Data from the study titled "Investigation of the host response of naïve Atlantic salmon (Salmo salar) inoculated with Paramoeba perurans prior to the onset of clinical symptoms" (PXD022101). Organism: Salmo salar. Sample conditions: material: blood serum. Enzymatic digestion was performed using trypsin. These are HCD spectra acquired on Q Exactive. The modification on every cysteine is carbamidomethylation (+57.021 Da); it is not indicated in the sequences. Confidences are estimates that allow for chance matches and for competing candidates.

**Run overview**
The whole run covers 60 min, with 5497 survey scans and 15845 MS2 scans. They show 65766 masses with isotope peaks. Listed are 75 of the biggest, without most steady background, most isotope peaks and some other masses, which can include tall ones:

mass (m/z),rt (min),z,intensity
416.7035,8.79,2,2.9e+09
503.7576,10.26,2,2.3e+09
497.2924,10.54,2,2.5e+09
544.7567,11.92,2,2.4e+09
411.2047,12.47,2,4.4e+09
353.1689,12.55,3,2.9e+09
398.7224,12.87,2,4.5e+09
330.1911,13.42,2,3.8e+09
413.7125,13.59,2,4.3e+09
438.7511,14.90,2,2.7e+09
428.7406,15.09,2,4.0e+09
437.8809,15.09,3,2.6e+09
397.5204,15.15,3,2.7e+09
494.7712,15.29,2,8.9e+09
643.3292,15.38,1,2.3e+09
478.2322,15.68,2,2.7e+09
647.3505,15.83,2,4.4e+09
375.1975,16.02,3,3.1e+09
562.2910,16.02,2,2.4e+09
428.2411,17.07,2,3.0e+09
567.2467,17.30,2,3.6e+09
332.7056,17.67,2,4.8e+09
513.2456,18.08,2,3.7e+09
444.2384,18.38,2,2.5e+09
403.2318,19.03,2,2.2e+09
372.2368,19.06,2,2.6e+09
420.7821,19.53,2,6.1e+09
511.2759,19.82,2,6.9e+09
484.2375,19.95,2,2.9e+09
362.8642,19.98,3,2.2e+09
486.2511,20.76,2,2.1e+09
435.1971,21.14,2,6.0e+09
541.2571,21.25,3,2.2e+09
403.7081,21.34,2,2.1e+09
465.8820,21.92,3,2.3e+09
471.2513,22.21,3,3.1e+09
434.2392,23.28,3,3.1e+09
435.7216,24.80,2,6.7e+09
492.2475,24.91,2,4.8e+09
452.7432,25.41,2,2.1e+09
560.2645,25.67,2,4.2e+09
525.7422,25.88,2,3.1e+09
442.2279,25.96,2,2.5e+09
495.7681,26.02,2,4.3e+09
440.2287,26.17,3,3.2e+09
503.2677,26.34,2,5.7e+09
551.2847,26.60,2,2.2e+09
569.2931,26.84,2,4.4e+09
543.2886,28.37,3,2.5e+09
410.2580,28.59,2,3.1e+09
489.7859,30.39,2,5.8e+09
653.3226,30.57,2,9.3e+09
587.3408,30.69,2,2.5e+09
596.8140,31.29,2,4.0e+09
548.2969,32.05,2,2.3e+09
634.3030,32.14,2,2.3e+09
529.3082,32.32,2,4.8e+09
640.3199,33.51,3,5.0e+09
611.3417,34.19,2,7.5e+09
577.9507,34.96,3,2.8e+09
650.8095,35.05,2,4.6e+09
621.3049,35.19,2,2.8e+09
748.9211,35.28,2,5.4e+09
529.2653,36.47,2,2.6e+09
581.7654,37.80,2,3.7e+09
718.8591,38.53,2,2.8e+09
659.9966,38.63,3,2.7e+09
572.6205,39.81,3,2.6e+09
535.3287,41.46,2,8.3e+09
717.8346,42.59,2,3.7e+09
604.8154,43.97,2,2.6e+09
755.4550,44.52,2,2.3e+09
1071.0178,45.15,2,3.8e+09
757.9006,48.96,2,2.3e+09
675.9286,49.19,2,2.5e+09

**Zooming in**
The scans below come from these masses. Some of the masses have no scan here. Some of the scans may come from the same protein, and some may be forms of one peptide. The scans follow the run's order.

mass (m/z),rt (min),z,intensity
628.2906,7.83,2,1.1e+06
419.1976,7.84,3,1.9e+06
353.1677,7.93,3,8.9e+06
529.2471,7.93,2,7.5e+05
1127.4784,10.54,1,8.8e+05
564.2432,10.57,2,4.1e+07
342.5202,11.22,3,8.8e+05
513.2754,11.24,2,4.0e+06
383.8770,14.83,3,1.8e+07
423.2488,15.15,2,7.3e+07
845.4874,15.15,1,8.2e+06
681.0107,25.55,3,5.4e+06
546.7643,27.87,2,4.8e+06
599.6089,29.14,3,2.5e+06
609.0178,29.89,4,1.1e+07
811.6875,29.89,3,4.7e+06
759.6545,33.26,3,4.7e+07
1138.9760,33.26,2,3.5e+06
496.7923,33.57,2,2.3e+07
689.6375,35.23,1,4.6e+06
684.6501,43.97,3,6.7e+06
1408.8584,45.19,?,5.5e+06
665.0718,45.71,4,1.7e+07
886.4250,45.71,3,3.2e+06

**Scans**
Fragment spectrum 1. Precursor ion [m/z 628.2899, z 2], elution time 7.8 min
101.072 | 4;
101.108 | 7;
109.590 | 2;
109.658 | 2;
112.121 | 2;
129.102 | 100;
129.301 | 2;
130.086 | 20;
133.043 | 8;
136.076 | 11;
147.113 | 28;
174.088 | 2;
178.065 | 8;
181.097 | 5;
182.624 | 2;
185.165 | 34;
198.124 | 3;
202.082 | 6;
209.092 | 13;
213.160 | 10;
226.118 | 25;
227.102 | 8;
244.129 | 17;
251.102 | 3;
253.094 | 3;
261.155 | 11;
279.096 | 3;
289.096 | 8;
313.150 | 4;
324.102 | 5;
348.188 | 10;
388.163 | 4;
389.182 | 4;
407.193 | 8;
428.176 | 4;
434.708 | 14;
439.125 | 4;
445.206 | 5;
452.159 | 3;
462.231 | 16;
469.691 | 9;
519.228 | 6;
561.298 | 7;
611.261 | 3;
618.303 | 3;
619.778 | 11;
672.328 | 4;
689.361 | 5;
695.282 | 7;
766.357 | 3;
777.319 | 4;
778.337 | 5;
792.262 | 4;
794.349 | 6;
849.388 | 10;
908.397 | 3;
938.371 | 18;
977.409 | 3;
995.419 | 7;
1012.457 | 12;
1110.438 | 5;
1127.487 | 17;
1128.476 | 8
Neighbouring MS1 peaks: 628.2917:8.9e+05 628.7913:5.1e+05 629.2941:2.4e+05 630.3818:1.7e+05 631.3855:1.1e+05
Peaks accounted for: 147.113 y1; 261.155 y2; 348.188 y3; 462.231 y4; 561.298 y5; 689.361 y6; 849.388 y7; 1012.457 y8; 1127.487 y9; 244.129 b2; 407.193 b3; 695.282 b5; 794.349 b6; 908.397 b7; 995.419 b8; 129.102 y1-H2O; 130.086 y1-NH3; 445.206 y4-NH3; 672.328 y6-NH3; 1110.438 y9-NH3; 226.118 b2-H2O; 227.102 b2-NH3; 389.182 b3-H2O; 777.319 b6-NH3; 977.409 b8-H2O; 101.108 a1; 766.357 a6; 619.778 precursor-NH3++; 174.088 int(NS-CO); 202.082 int(NS); 251.102 int(DY-CO); 279.096 int(DY); 289.096 int(CQ); 324.102 int(YC); 388.163 int(CQV); 452.159 int(YCQ); 101.072 immonium Q; 133.043 immonium C(cam); 136.076 immonium Y
Candidates: {"KDYCQVNSNK": "99%"}

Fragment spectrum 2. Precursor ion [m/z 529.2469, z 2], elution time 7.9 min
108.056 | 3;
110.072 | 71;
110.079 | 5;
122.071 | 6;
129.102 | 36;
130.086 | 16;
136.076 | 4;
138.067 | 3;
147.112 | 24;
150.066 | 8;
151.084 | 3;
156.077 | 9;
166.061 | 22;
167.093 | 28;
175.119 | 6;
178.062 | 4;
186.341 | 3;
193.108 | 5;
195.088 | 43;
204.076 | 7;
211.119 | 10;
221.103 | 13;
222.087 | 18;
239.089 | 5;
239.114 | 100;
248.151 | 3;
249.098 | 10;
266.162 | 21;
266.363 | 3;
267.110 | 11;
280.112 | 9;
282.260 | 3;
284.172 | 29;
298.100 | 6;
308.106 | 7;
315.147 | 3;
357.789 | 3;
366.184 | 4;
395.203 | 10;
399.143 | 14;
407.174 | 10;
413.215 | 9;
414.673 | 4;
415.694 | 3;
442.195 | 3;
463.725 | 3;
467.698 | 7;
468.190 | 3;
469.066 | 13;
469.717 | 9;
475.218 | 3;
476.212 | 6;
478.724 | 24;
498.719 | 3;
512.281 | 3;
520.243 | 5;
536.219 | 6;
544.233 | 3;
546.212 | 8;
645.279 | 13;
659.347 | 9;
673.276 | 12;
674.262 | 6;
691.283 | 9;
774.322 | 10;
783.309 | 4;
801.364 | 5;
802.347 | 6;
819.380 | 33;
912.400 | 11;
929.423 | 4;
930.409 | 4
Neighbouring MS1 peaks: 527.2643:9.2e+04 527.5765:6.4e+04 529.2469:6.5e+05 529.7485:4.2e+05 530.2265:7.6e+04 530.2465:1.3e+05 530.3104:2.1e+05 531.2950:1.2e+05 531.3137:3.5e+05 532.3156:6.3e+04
Peaks accounted for: 147.112 y1; 284.172 y2; 413.215 y3; 512.281 y4; 659.347 y5; 819.380 y6; 478.724 y7++; 239.114 b2; 399.143 b3; 546.212 b4; 645.279 b5; 774.322 b6; 129.102 y1-H2O; 130.086 y1-NH3; 266.162 y2-H2O; 395.203 y3-H2O; 801.364 y6-H2O; 802.347 y6-NH3; 469.717 y7-H2O++; 221.103 b2-H2O; 211.119 a2; 520.243 precursor-H2O++; 249.098 int(EH-H2O); 267.110 int(EH); 280.112 int(CF-CO); 308.106 int(CF); 407.174 int(CFV); 536.219 int(CFVE); 544.233 int(HCFV); 110.072 immonium H
Candidates: {"THCFVEHK": "99%"}

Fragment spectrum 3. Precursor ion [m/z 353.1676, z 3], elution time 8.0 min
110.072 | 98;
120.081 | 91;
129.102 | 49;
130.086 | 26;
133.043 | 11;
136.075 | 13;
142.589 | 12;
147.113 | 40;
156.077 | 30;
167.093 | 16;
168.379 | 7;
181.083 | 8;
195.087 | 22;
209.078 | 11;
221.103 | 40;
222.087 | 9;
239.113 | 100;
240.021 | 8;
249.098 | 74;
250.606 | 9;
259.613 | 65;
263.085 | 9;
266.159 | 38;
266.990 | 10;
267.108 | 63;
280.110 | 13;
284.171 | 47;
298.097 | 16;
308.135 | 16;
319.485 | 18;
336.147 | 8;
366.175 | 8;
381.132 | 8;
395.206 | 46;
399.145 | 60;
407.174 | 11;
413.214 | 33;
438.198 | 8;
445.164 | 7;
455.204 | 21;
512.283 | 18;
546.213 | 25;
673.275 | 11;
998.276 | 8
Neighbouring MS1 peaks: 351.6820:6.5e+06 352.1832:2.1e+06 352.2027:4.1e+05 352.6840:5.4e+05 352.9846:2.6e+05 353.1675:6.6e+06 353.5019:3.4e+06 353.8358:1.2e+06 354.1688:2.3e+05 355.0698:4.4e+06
The same neutral mass as scan 2, at another charge and at about the same time. Shared peaks include scan 2's b2, b3, b4, y1, y2, y3 and y4.
Peaks accounted for: 147.113 y1; 284.171 y2; 142.589 y2++; 413.214 y3; 512.283 y4; 319.485 y7+++; 239.113 b2; 399.145 b3; 546.213 b4; 129.102 y1-H2O; 130.086 y1-NH3; 266.159 y2-H2O; 395.206 y3-H2O; 221.103 b2-H2O; 381.132 b3-H2O; 249.098 int(EH-H2O); 267.108 int(EH); 298.097 int(HC); 366.175 int(VEH); 407.174 int(CFV); 445.164 int(HCF); 110.072 immonium H; 120.081 immonium F; 133.043 immonium C(cam)
Candidates: {"THCFVEHK": "99%"}

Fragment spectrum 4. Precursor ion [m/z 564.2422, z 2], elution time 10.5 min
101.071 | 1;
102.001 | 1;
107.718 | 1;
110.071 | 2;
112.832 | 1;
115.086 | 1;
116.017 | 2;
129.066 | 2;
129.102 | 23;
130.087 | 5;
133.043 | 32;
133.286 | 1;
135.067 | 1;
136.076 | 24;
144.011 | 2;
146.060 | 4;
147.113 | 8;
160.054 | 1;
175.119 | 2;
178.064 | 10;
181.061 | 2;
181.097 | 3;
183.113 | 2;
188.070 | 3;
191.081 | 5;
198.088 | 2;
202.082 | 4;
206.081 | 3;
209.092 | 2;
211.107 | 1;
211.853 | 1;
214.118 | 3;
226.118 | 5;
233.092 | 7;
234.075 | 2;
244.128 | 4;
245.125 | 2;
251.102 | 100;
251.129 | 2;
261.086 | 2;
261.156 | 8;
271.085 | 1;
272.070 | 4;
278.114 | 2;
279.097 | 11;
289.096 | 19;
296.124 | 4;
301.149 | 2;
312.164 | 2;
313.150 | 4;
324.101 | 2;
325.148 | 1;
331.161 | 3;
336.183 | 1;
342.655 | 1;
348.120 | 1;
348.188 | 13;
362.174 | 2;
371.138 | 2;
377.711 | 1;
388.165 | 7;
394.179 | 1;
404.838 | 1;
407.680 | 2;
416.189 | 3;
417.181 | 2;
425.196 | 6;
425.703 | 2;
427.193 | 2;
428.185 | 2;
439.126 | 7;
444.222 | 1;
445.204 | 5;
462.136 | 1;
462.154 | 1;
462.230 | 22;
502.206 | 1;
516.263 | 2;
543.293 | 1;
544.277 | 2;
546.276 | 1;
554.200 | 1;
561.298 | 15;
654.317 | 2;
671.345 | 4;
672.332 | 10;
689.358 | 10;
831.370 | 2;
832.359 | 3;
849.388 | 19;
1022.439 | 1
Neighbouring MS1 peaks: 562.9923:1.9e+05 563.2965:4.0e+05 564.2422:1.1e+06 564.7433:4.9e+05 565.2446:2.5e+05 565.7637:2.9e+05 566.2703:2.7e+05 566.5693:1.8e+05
Compared with scan 1, this peptide measures about 128.10 Da lighter. Shared peaks include that scan's y1, y2, y3, y4, y5, y6 and y7. Shifted by that mass: scan 1's b3 to 279.097 (b2 here).
Peaks accounted for: 147.113 y1; 261.156 y2; 348.188 y3; 462.230 y4; 561.298 y5; 689.358 y6; 849.388 y7; 425.196 y7++; 279.097 b2; 439.126 b3; 129.102 y1-H2O; 130.087 y1-NH3; 244.128 y2-NH3; 331.161 y3-NH3; 444.222 y4-H2O; 445.204 y4-NH3; 543.293 y5-H2O; 544.277 y5-NH3; 671.345 y6-H2O; 672.332 y6-NH3; 831.370 y7-H2O; 832.359 y7-NH3; 416.189 y7-H2O++; 261.086 b2-H2O; 251.102 a2; 202.082 int(NS); 214.118 int(VN); 289.096 int(CQ); 301.149 int(VNS); 324.101 int(YC); 388.165 int(CQV); 502.206 int(CQVN); 101.071 immonium Q; 133.043 immonium C(cam); 136.076 immonium Y
Candidates: {"DYCQVNSNK": "99%"}

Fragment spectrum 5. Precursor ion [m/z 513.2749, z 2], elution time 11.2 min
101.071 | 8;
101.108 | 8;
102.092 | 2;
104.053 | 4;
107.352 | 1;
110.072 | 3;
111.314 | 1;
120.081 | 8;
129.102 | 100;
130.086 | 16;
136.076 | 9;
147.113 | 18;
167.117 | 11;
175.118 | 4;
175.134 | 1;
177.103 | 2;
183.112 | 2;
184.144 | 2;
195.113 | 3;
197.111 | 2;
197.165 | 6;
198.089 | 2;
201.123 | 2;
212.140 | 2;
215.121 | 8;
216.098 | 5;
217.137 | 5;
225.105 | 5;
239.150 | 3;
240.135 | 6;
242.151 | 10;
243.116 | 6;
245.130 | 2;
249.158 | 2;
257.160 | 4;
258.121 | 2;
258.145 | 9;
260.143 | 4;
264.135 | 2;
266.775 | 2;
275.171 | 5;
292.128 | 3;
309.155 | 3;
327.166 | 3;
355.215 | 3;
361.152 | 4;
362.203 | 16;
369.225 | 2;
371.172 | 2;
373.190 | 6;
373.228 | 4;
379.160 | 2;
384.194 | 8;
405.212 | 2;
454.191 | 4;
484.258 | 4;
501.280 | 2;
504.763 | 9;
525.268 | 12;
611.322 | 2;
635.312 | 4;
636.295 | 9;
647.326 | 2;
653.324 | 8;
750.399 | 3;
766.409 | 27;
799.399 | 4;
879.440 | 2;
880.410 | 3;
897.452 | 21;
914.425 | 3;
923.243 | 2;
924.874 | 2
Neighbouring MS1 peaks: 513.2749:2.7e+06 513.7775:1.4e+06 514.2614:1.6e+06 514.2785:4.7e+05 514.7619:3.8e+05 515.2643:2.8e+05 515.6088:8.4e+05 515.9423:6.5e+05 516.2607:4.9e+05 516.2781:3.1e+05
Peaks accounted for: 147.113 y1; 275.171 y2; 362.203 y3; 525.268 y4; 653.324 y5; 327.166 y5++; 766.409 y6; 897.452 y7; 260.143 b2; 373.228 b3; 501.280 b4; 879.440 b7; 129.102 y1-H2O; 130.086 y1-NH3; 257.160 y2-H2O; 258.145 y2-NH3; 635.312 y5-H2O; 636.295 y5-NH3; 243.116 b2-NH3; 355.215 b3-H2O; 484.258 b4-NH3; 647.326 b5-NH3; 101.108 a1; 504.763 precursor-NH3++; 216.098 int(SQ); 217.137 int(MI-CO); 242.151 int(IQ); 245.130 int(MI); 264.135 int(QY-CO); 292.128 int(QY); 361.152 int(QYS-H2O); 373.190 int(MIQ); 379.160 int(QYS); 405.212 int(IQY); 101.071 immonium Q; 104.053 immonium M; 136.076 immonium Y
Candidates: {"KMIQYSQK": "99%"}

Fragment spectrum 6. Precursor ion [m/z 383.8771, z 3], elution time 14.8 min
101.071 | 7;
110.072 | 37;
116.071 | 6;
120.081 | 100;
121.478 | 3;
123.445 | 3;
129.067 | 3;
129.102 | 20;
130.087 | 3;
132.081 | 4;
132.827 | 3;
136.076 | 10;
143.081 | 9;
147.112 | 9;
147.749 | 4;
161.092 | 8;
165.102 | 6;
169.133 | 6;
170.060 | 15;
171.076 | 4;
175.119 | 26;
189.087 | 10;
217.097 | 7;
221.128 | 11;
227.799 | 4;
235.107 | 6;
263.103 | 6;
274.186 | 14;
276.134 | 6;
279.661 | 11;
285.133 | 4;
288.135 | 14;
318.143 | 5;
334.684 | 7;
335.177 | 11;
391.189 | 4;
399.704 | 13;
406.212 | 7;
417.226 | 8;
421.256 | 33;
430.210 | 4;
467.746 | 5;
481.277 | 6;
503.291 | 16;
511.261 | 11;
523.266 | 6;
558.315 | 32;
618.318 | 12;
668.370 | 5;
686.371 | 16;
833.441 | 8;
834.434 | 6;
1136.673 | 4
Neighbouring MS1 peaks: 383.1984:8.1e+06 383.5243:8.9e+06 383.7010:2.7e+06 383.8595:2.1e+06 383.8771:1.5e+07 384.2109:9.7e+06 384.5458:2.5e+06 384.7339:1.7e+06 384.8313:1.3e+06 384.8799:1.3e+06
Peaks accounted for: 175.119 y1; 274.186 y2; 421.256 y3; 558.315 y4; 279.661 y4++; 686.371 y5; 833.441 y6; 417.226 y6++; 467.746 y7++; 511.261 y8++; 335.177 y5-NH3++; 430.210 b7-NH3++; 161.092 int(ST-CO); 171.076 int(ST-H2O); 189.087 int(ST); 276.134 int(FQ); 285.133 int(HF); 101.071 immonium Q; 110.072 immonium H; 120.081 immonium F
Candidates: {"KSTFQHFVR": "99%"}

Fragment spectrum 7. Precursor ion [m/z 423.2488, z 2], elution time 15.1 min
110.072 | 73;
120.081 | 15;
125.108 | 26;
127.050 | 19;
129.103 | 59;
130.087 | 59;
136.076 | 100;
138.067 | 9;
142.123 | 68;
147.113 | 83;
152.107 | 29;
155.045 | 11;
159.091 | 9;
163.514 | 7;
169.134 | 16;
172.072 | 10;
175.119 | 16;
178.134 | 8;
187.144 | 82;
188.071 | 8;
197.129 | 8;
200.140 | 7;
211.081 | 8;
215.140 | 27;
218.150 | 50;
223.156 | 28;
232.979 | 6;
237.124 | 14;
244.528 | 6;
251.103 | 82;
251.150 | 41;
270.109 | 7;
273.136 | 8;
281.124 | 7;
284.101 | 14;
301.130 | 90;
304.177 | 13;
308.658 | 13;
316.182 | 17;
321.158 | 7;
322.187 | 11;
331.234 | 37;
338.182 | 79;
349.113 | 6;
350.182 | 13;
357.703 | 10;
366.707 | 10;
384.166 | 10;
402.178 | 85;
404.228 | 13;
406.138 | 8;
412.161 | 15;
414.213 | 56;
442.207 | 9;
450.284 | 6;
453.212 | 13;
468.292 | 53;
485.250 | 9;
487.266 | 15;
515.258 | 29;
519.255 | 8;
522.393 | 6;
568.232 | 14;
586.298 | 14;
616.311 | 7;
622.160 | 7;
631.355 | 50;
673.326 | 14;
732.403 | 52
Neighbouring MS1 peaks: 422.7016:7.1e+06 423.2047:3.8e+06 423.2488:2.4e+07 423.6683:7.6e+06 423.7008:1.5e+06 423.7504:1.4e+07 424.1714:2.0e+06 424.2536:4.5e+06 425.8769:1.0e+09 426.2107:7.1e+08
Peaks accounted for: 147.113 y1; 218.150 y2; 331.234 y3; 468.292 y4; 631.355 y5; 316.182 y5++; 732.403 y6; 366.707 y6++; 215.140 b2; 515.258 b4; 129.103 y1-H2O; 130.087 y1-NH3; 200.140 y2-H2O; 450.284 y4-H2O; 357.703 y6-H2O++; 197.129 b2-H2O; 187.144 a2; 487.266 a4; 223.156 int(HI-CO); 251.150 int(HI); 273.136 int(YH-CO); 301.130 int(YH); 322.187 int(HIA); 384.166 int(TYH-H2O); 402.178 int(TYH); 414.213 int(YHI); 485.250 int(YHIA); 110.072 immonium H; 136.076 immonium Y
Candidates: {"LTYHIAK": "99%"}

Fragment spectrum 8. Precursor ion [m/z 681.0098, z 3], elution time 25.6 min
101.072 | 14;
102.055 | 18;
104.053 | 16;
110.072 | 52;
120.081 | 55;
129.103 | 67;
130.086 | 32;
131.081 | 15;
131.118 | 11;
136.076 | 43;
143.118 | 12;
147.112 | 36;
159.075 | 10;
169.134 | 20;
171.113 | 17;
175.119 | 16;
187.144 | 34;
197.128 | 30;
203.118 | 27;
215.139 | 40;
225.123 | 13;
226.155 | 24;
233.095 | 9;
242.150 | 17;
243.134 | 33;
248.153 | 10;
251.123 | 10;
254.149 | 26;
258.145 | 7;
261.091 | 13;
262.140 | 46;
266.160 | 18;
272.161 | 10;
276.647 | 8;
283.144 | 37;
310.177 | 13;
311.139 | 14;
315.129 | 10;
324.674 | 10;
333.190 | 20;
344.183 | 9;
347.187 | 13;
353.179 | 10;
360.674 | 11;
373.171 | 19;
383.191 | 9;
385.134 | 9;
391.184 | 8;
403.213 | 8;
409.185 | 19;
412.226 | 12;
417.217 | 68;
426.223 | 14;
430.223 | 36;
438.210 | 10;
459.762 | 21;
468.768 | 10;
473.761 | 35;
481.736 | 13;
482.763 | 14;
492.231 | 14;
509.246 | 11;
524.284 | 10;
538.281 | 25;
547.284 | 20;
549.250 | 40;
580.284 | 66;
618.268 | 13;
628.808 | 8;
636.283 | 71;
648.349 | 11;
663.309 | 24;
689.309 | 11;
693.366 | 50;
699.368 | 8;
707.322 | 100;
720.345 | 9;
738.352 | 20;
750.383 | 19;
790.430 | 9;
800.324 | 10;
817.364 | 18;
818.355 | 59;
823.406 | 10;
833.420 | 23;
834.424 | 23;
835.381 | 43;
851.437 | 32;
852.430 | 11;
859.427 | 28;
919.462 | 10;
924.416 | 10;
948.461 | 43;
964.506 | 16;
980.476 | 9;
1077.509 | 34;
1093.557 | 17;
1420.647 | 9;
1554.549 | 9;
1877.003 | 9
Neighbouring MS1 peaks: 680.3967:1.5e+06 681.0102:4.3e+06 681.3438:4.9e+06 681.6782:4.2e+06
Peaks accounted for: 147.112 y1; 262.140 y2; 391.184 y3; 492.231 y4; 549.250 y5; 636.283 y6; 707.322 y7; 835.381 y8; 948.461 y9; 1077.509 y10; 266.160 b2; 438.210 b4; 509.246 b5; 580.284 b6; 693.366 b7; 347.187 b7++; 750.383 b8; 851.437 b9; 426.223 b9++; 964.506 b10; 482.763 b10++; 1093.557 b11; 547.284 b11++; 129.103 y1-H2O; 130.086 y1-NH3; 373.171 y3-H2O; 618.268 y6-H2O; 689.309 y7-H2O; 817.364 y8-H2O; 818.355 y8-NH3; 409.185 y8-H2O++; 248.153 b2-H2O; 833.420 b9-H2O; 417.217 b9-H2O++; 473.761 b10-H2O++; 538.281 b11-H2O++; 131.081 int(GT-CO); 143.118 int(IG-CO); 159.075 int(GT); 171.113 int(IG); 187.144 int(TL-CO); 197.128 int(TL-H2O); 215.139 int(TL); 225.123 int(LE-H2O); 242.150 int(LQ); 243.134 int(LE); 254.149 int(IGT-H2O); 272.161 int(IGT); 315.129 int(GDAA); 344.183 int(TLE); 101.072 immonium Q; 102.055 immonium E; 110.072 immonium H; 834.424 b9-H2O 13C
Candidates: {"HKGDAAIGTLELQASGTEDK": "99%"}

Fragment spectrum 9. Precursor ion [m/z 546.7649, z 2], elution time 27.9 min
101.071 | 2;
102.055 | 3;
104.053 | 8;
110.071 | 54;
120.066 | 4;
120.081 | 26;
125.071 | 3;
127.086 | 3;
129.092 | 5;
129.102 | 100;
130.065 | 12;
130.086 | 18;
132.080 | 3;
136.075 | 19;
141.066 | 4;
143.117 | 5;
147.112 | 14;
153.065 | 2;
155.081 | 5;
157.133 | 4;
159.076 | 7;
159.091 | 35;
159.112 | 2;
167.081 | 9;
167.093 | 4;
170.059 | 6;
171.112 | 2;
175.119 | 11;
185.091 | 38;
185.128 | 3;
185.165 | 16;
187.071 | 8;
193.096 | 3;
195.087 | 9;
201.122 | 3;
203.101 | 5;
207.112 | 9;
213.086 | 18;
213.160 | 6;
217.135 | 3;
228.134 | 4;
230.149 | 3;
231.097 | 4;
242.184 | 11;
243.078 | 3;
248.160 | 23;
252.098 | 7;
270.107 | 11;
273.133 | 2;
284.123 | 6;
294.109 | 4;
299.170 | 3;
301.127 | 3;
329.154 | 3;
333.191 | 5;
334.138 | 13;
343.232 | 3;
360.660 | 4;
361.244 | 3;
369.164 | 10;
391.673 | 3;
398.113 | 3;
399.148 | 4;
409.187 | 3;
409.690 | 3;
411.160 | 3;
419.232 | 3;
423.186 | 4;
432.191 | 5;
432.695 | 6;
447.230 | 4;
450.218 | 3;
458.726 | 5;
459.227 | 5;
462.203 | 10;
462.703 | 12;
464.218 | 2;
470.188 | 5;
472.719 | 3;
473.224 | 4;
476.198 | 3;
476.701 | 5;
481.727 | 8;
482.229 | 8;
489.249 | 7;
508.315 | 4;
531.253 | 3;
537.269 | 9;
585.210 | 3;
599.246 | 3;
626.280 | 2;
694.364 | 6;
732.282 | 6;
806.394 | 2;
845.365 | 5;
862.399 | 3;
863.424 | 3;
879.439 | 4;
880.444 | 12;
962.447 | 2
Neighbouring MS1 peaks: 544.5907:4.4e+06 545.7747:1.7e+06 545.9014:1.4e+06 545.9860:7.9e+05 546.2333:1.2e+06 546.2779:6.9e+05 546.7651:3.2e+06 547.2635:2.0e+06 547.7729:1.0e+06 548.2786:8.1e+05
Peaks accounted for: 120.066 y1; 248.160 y2; 361.244 y3; 508.315 y4; 880.444 y8; 489.249 y9++; 213.086 b2; 270.107 b3; 399.148 b4; 585.210 b6; 732.282 b7; 845.365 b8; 102.055 y1-H2O; 230.149 y2-H2O; 343.232 y3-H2O; 806.394 y7-NH3; 252.098 b3-H2O; 185.091 a2; 284.123 int(PGE); 334.138 int(GEF); 470.188 int(PGEGE); 120.081 immonium F
Candidates: {"DPGEGEFLKT": "99%"}

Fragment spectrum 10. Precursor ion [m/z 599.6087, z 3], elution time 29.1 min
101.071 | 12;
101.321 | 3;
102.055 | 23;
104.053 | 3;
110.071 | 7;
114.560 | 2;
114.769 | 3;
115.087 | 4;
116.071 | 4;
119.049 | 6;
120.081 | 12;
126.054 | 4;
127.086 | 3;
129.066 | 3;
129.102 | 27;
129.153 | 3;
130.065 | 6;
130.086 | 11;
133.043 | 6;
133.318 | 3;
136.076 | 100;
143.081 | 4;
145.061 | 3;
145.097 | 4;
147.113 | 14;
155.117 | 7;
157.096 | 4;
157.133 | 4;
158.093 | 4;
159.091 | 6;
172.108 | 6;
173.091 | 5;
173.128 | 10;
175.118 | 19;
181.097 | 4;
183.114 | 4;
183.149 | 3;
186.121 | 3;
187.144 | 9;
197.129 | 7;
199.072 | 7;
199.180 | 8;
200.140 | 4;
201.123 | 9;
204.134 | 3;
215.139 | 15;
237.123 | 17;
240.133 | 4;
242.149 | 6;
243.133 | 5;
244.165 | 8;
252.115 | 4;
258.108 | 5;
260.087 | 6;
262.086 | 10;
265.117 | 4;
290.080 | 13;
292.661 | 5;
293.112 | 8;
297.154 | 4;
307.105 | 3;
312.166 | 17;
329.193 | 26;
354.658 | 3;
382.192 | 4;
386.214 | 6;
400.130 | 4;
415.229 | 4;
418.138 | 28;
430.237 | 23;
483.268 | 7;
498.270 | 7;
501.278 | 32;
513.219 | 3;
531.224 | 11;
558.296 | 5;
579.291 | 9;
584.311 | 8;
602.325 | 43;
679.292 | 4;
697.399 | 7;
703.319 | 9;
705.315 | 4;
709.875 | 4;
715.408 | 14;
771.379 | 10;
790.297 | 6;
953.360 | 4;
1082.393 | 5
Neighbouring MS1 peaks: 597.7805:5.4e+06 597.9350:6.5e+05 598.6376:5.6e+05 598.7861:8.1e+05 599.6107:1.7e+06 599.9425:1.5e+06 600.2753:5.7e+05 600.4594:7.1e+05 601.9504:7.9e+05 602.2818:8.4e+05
Peaks accounted for: 175.118 y1; 329.193 y3; 430.237 y4; 501.278 y5; 602.325 y6; 715.408 y7; 290.080 b2; 418.138 b3; 531.224 b4; 790.297 b7; 953.360 b8; 1082.393 b9; 158.093 y1-NH3; 312.166 y3-NH3; 483.268 y5-H2O; 584.311 y6-H2O; 292.661 y6-H2O++; 697.399 y7-H2O; 400.130 b3-H2O; 513.219 b4-H2O; 133.043 a1; 262.086 a2; 145.061 int(SG); 145.097 int(TA-CO); 173.091 int(TA); 173.128 int(IS-CO); 183.114 int(IS-H2O); 187.144 int(LT-CO); 197.129 int(LT-H2O); 201.123 int(IS); 215.139 int(LT); 242.149 int(QI); 243.133 int(EL); 258.108 int(EQ); 260.087 int(SGD); 265.117 int(YE-CO); 293.112 int(YE); 101.071 immonium Q; 102.055 immonium E; 136.076 immonium Y
Candidates: {"CEQISGDYELTATPGR": "99%"}

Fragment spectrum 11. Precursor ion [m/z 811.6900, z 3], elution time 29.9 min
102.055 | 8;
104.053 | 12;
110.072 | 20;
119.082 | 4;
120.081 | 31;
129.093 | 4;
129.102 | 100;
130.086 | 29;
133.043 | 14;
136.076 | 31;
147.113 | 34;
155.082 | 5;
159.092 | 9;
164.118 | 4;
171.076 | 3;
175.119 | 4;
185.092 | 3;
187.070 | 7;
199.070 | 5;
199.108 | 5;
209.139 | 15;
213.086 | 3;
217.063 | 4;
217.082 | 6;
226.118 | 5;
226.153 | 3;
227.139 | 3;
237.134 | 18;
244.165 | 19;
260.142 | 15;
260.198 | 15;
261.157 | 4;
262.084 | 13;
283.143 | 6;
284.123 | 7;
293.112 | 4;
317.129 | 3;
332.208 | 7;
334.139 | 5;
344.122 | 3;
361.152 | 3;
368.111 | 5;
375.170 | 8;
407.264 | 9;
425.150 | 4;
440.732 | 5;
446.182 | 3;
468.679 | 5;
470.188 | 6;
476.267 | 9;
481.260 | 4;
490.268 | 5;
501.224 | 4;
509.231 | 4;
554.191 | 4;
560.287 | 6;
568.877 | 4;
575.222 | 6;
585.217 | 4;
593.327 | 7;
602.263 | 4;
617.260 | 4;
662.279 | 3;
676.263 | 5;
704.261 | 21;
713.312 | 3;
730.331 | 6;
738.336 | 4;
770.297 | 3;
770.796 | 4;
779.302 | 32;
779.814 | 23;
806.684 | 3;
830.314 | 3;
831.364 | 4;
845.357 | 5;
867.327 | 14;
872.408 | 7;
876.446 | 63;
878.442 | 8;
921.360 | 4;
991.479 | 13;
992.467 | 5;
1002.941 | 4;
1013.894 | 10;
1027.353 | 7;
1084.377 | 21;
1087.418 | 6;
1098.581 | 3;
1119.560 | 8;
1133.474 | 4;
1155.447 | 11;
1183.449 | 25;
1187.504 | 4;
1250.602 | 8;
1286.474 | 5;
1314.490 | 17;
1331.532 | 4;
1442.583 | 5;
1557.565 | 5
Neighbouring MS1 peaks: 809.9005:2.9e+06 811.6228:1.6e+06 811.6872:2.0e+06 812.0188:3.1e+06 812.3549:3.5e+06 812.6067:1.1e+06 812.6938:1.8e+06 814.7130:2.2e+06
Peaks accounted for: 147.113 y1; 260.198 y2; 407.264 y3; 593.327 y5; 876.446 y8; 991.479 y9; 1119.560 y10; 560.287 y10++; 1250.602 y11; 446.182 b3; 575.222 b4; 704.261 b5; 867.327 b6; 1027.353 b7; 1084.377 b8; 1183.449 b9; 1314.490 b10; 1442.583 b11; 779.302 b12++; 1013.894 b17++; 1087.418 b18++; 129.102 y1-H2O; 130.086 y1-NH3; 260.142 y4-NH3++; 344.122 b5-NH3++; 770.297 b12-H2O++; 770.796 b12-NH3++; 1155.447 a9; 155.082 int(PG); 185.092 int(DP-CO); 187.070 int(GE); 213.086 int(DP); 261.157 int(FL); 284.123 int(PGE); 293.112 int(EY); 317.129 int(CGV); 334.139 int(GEF); 375.170 int(MKD); 470.188 int(PGEGE); 102.055 immonium E; 104.053 immonium M; 120.081 immonium F; 133.043 immonium C(cam); 136.076 immonium Y
Candidates: {"RECEEYCGVMKDPGEGEFLK": "99%"}

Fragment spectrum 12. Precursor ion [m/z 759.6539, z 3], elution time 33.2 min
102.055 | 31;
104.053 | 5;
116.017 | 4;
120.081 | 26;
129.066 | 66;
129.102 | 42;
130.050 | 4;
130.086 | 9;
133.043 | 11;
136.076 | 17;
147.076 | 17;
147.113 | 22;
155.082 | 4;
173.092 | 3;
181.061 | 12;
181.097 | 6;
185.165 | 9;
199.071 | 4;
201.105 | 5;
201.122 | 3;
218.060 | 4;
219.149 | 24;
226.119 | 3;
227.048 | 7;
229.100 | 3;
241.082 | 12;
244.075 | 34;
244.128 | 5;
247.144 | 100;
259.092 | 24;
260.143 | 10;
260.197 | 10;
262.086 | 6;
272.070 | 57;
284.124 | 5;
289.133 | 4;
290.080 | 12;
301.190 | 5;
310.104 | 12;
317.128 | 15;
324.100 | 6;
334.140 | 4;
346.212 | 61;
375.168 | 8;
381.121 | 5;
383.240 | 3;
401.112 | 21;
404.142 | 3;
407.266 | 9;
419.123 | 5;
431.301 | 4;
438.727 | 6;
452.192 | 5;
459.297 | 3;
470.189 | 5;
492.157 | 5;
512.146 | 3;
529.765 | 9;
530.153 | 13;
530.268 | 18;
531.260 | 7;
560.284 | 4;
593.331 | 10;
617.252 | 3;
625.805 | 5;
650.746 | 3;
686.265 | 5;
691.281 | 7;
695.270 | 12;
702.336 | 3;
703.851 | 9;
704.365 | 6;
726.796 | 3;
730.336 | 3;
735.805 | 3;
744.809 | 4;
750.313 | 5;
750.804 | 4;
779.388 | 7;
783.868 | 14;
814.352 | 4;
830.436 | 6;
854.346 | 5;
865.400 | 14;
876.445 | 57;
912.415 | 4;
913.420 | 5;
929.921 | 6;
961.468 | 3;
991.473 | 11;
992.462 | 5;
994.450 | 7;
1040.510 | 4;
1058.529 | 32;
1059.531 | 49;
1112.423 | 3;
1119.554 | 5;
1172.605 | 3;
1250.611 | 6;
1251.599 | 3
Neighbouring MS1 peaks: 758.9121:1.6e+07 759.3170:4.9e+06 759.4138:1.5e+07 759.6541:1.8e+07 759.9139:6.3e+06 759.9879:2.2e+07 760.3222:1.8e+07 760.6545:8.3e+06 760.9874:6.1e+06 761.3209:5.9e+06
Relative to scan 11, this peptide measures about 156.11 Da lighter. The peaks in common include that scan's y1, y2, y3, y5, y8, y9, y10++ and y11. Shifted by that mass: scan 11's b3 to 290.080 (b2 here), b4 to 419.123 (b3 here).
Peaks accounted for: 147.113 y1; 260.197 y2; 407.266 y3; 593.331 y5; 779.388 y7; 876.445 y8; 438.727 y8++; 991.473 y9; 560.284 y10++; 1250.611 y11; 625.805 y11++; 703.851 y13++; 783.868 y14++; 865.400 y15++; 929.921 y16++; 994.450 y17++; 290.080 b2; 419.123 b3; 129.102 y1-H2O; 130.086 y1-NH3; 260.143 y4-NH3++; 704.365 y6-H2O; 272.070 b2-H2O; 401.112 b3-H2O; 530.153 b4-H2O; 102.055 a1; 262.086 a2; 284.124 int(PGE); 317.128 int(CGV); 334.140 int(GEF); 375.168 int(MKD); 381.121 int(YCG); 470.189 int(PGEGE); 617.252 int(PGEGEF); 104.053 immonium M; 120.081 immonium F; 133.043 immonium C(cam); 136.076 immonium Y
Candidates: {"ECEEYCGVMKDPGEGEFLK": "99%"}
Probable co-eluting peptide: VFVIPMATSTSHVK (2+), giving 247.144 b2; 346.212 b3; 383.240 y3; 459.297 b4; 830.436 y8; 1058.529 y10

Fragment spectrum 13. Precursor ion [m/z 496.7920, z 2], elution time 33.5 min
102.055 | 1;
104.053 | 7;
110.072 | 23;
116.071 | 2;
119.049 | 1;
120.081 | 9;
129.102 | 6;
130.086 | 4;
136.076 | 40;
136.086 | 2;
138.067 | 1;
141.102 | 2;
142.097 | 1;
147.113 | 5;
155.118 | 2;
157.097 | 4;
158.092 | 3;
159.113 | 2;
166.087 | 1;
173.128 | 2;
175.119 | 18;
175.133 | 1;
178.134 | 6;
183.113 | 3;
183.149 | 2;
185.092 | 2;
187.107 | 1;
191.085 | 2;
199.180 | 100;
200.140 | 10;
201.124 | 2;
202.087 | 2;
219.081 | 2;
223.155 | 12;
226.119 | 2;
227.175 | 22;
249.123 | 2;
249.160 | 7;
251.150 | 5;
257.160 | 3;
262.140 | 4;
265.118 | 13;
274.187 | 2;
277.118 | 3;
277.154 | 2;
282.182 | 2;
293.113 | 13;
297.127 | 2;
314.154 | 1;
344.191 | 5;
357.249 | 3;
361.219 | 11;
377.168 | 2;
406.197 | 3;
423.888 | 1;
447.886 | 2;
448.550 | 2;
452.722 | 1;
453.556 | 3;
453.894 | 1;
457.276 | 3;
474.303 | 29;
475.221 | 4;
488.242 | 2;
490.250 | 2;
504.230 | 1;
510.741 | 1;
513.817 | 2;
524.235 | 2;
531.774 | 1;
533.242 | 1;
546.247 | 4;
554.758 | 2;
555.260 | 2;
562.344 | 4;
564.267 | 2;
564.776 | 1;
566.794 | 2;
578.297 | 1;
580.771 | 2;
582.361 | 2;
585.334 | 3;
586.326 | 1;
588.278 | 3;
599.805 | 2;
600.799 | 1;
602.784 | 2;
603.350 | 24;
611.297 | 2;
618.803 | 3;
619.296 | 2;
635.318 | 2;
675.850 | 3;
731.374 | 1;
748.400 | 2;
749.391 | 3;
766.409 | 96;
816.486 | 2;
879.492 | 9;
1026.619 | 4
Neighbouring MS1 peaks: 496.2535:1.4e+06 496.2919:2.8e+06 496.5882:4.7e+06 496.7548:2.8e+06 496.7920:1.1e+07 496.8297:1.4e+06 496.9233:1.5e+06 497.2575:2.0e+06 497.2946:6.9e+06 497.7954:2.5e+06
Peaks accounted for: 175.119 y1; 274.187 y2; 361.219 y3; 474.303 y4; 603.350 y5; 766.409 y6; 879.492 y7; 227.175 b2; 158.092 y1-NH3; 257.160 y2-NH3; 344.191 y3-NH3; 457.276 y4-NH3; 585.334 y5-H2O; 748.400 y6-H2O; 199.180 a2; 159.113 int(SV-CO); 173.128 int(LS-CO); 183.113 int(LS-H2O); 187.107 int(SV); 201.124 int(LS); 249.160 int(IY-CO); 265.118 int(YE-CO); 277.154 int(IY); 293.113 int(YE); 406.197 int(IYE); 102.055 immonium E; 136.076 immonium Y
Candidates: {"LIYELSVR": "99%"}

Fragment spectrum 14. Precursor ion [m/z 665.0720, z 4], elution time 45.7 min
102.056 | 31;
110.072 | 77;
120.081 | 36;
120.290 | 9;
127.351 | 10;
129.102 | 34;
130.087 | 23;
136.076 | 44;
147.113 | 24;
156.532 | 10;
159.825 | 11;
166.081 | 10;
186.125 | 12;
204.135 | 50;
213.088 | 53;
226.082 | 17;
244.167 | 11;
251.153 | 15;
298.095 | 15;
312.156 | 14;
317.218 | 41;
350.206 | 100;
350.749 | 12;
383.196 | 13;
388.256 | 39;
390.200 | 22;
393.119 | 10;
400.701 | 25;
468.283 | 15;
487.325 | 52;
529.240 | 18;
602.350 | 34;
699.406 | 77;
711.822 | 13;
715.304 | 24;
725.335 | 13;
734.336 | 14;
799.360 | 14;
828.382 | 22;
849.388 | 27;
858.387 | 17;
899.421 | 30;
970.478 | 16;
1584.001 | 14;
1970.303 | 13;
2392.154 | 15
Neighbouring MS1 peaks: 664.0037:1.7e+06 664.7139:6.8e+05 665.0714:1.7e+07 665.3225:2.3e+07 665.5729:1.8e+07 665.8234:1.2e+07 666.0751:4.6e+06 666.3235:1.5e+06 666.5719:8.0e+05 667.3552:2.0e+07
Peaks accounted for: 147.113 y1; 204.135 y2; 317.218 y3; 388.256 y4; 487.325 y5; 244.167 y5++; 602.350 y6; 699.406 y7; 350.206 y7++; 529.240 b4; 715.304 b6; 828.382 b7; 899.421 b8; 970.478 b9; 734.336 b13++; 858.387 b15++; 129.102 y1-H2O; 130.087 y1-NH3; 186.125 y2-H2O; 725.335 b13-H2O++; 849.388 b15-H2O++; 213.088 int(PD); 251.153 int(LH); 298.095 int(CH); 312.156 int(PDV); 383.196 int(PDVA); 102.056 immonium E; 110.072 immonium H; 120.081 immonium F; 136.076 immonium Y
Candidates: {"YDLHADIAAVCHTFTENPDVALGK": "99%"}

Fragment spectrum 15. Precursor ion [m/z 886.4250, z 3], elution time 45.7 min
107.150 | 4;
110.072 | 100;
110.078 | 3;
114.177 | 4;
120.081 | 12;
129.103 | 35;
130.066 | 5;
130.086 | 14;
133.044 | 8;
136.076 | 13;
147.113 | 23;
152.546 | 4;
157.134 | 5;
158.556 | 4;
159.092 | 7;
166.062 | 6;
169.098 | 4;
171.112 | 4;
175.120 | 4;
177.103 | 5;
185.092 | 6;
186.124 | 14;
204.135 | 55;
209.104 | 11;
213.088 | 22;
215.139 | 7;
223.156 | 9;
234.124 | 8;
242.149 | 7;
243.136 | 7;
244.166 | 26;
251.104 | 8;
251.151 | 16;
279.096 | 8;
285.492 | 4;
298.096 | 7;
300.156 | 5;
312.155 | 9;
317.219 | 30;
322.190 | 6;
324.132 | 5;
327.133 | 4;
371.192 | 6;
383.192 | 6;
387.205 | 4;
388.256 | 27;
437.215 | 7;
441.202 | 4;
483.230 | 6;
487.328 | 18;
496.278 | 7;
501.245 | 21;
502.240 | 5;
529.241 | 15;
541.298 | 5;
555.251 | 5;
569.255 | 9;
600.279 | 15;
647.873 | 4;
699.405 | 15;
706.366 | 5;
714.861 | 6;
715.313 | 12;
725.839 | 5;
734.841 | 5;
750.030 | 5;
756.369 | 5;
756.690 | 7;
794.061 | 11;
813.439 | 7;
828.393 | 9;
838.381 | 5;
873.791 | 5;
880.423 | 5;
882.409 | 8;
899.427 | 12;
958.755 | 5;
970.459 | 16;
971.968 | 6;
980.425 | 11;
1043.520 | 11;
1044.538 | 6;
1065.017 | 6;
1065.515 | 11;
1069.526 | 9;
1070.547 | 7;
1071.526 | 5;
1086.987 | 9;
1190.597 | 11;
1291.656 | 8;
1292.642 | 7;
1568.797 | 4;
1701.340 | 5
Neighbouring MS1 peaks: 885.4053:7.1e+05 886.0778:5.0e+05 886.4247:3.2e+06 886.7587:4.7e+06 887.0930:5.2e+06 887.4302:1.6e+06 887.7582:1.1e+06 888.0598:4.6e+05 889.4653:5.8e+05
The same neutral mass as scan 14, in a different charge state and at about the same time. Recurring here: that scan's b9, y1, y2, y3, y4, y5, y5++ and y7.
Peaks accounted for: 147.113 y1; 204.135 y2; 317.219 y3; 388.256 y4; 487.328 y5; 244.166 y5++; 699.405 y7; 1190.597 y11; 1291.656 y12; 714.861 y13++; 1065.017 y20++; 279.096 b2; 529.241 b4; 600.279 b5; 715.313 b6; 828.393 b7; 899.427 b8; 970.459 b9; 1069.526 b10; 129.103 y1-H2O; 130.086 y1-NH3; 186.124 y2-H2O; 251.104 a2; 501.245 a4; 880.423 precursor-H2O+++; 171.112 int(AV); 185.092 int(PD-CO); 209.104 int(HA); 213.088 int(PD); 223.156 int(LH-CO); 242.149 int(AAV); 251.151 int(LH); 298.096 int(CH); 300.156 int(ADI); 312.155 int(PDV); 322.190 int(LHA); 324.132 int(HAD); 327.133 int(NPD); 371.192 int(ADIA); 383.192 int(PDVA); 437.215 int(DLHA); 496.278 int(PDVAL); 110.072 immonium H; 120.081 immonium F; 133.044 immonium C(cam); 136.076 immonium Y; 1065.515 y20++ 13C
Candidates: {"YDLHADIAAVCHTFTENPDVALGK": "99%"}

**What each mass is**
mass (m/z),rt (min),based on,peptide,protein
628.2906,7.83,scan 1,KDYCQVNSNK,Protein AMBP (A0A1S3LTS1)
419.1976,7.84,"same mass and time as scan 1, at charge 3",KDYCQVNSNK,Protein AMBP (A0A1S3LTS1)
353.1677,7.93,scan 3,THCFVEHK,Albumin 2-like (A0A1S3M7K5)
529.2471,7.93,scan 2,THCFVEHK,Albumin 2-like (A0A1S3M7K5)
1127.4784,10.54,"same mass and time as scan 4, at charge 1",DYCQVNSNK,Protein AMBP (A0A1S3LTS1)
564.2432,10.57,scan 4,DYCQVNSNK,Protein AMBP (A0A1S3LTS1)
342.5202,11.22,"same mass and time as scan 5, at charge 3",KMIQYSQK,Albumin 2-like (A0A1S3M7K5)
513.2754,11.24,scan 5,KMIQYSQK,Albumin 2-like (A0A1S3M7K5)
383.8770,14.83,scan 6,KSTFQHFVR,Albumin 2-like (A0A1S3M7K5)
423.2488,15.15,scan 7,LTYHIAK,Protein AMBP (A0A1S3LTS1)
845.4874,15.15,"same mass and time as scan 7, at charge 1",LTYHIAK,Protein AMBP (A0A1S3LTS1)
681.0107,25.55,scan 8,HKGDAAIGTLELQASGTEDK,Protein AMBP (A0A1S3LTS1)
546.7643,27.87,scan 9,DPGEGEFLKT,Protein AMBP (A0A1S3LTS1)
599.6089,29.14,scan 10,CEQISGDYELTATPGR,Protein AMBP (A0A1S3LTS1)
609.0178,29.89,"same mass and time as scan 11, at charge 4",RECEEYCGVMKDPGEGEFLK,Protein AMBP (A0A1S3LTS1)
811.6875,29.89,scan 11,RECEEYCGVMKDPGEGEFLK,Protein AMBP (A0A1S3LTS1)
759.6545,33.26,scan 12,ECEEYCGVMKDPGEGEFLK,Protein AMBP (A0A1S3LTS1)
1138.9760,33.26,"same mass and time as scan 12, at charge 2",ECEEYCGVMKDPGEGEFLK,Protein AMBP (A0A1S3LTS1)
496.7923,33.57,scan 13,LIYELSVR,Albumin 2-like (A0A1S3M7K5)
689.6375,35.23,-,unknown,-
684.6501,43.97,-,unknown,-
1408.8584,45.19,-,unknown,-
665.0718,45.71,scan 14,YDLHADIAAVCHTFTENPDVALGK,Albumin 2-like (A0A1S3M7K5)
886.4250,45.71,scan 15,YDLHADIAAVCHTFTENPDVALGK,Albumin 2-like (A0A1S3M7K5)

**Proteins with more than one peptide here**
- Scans 1, 4, 7, 8, 9, 10, 11 and 12: 8 peptides of Protein AMBP (LOC100136563, A0A1S3LTS1). These scans cover residues 58-77, 90-112, 321-330 and 335-355 of its 356 residues.
- Scans 2, 3, 5, 6, 13, 14 and 15: 5 peptides of Albumin 2-like (LOC106570911, A0A1S3M7K5). These scans cover residues 114-121, 200-208, 233-240 and 326-357 of its 608 residues.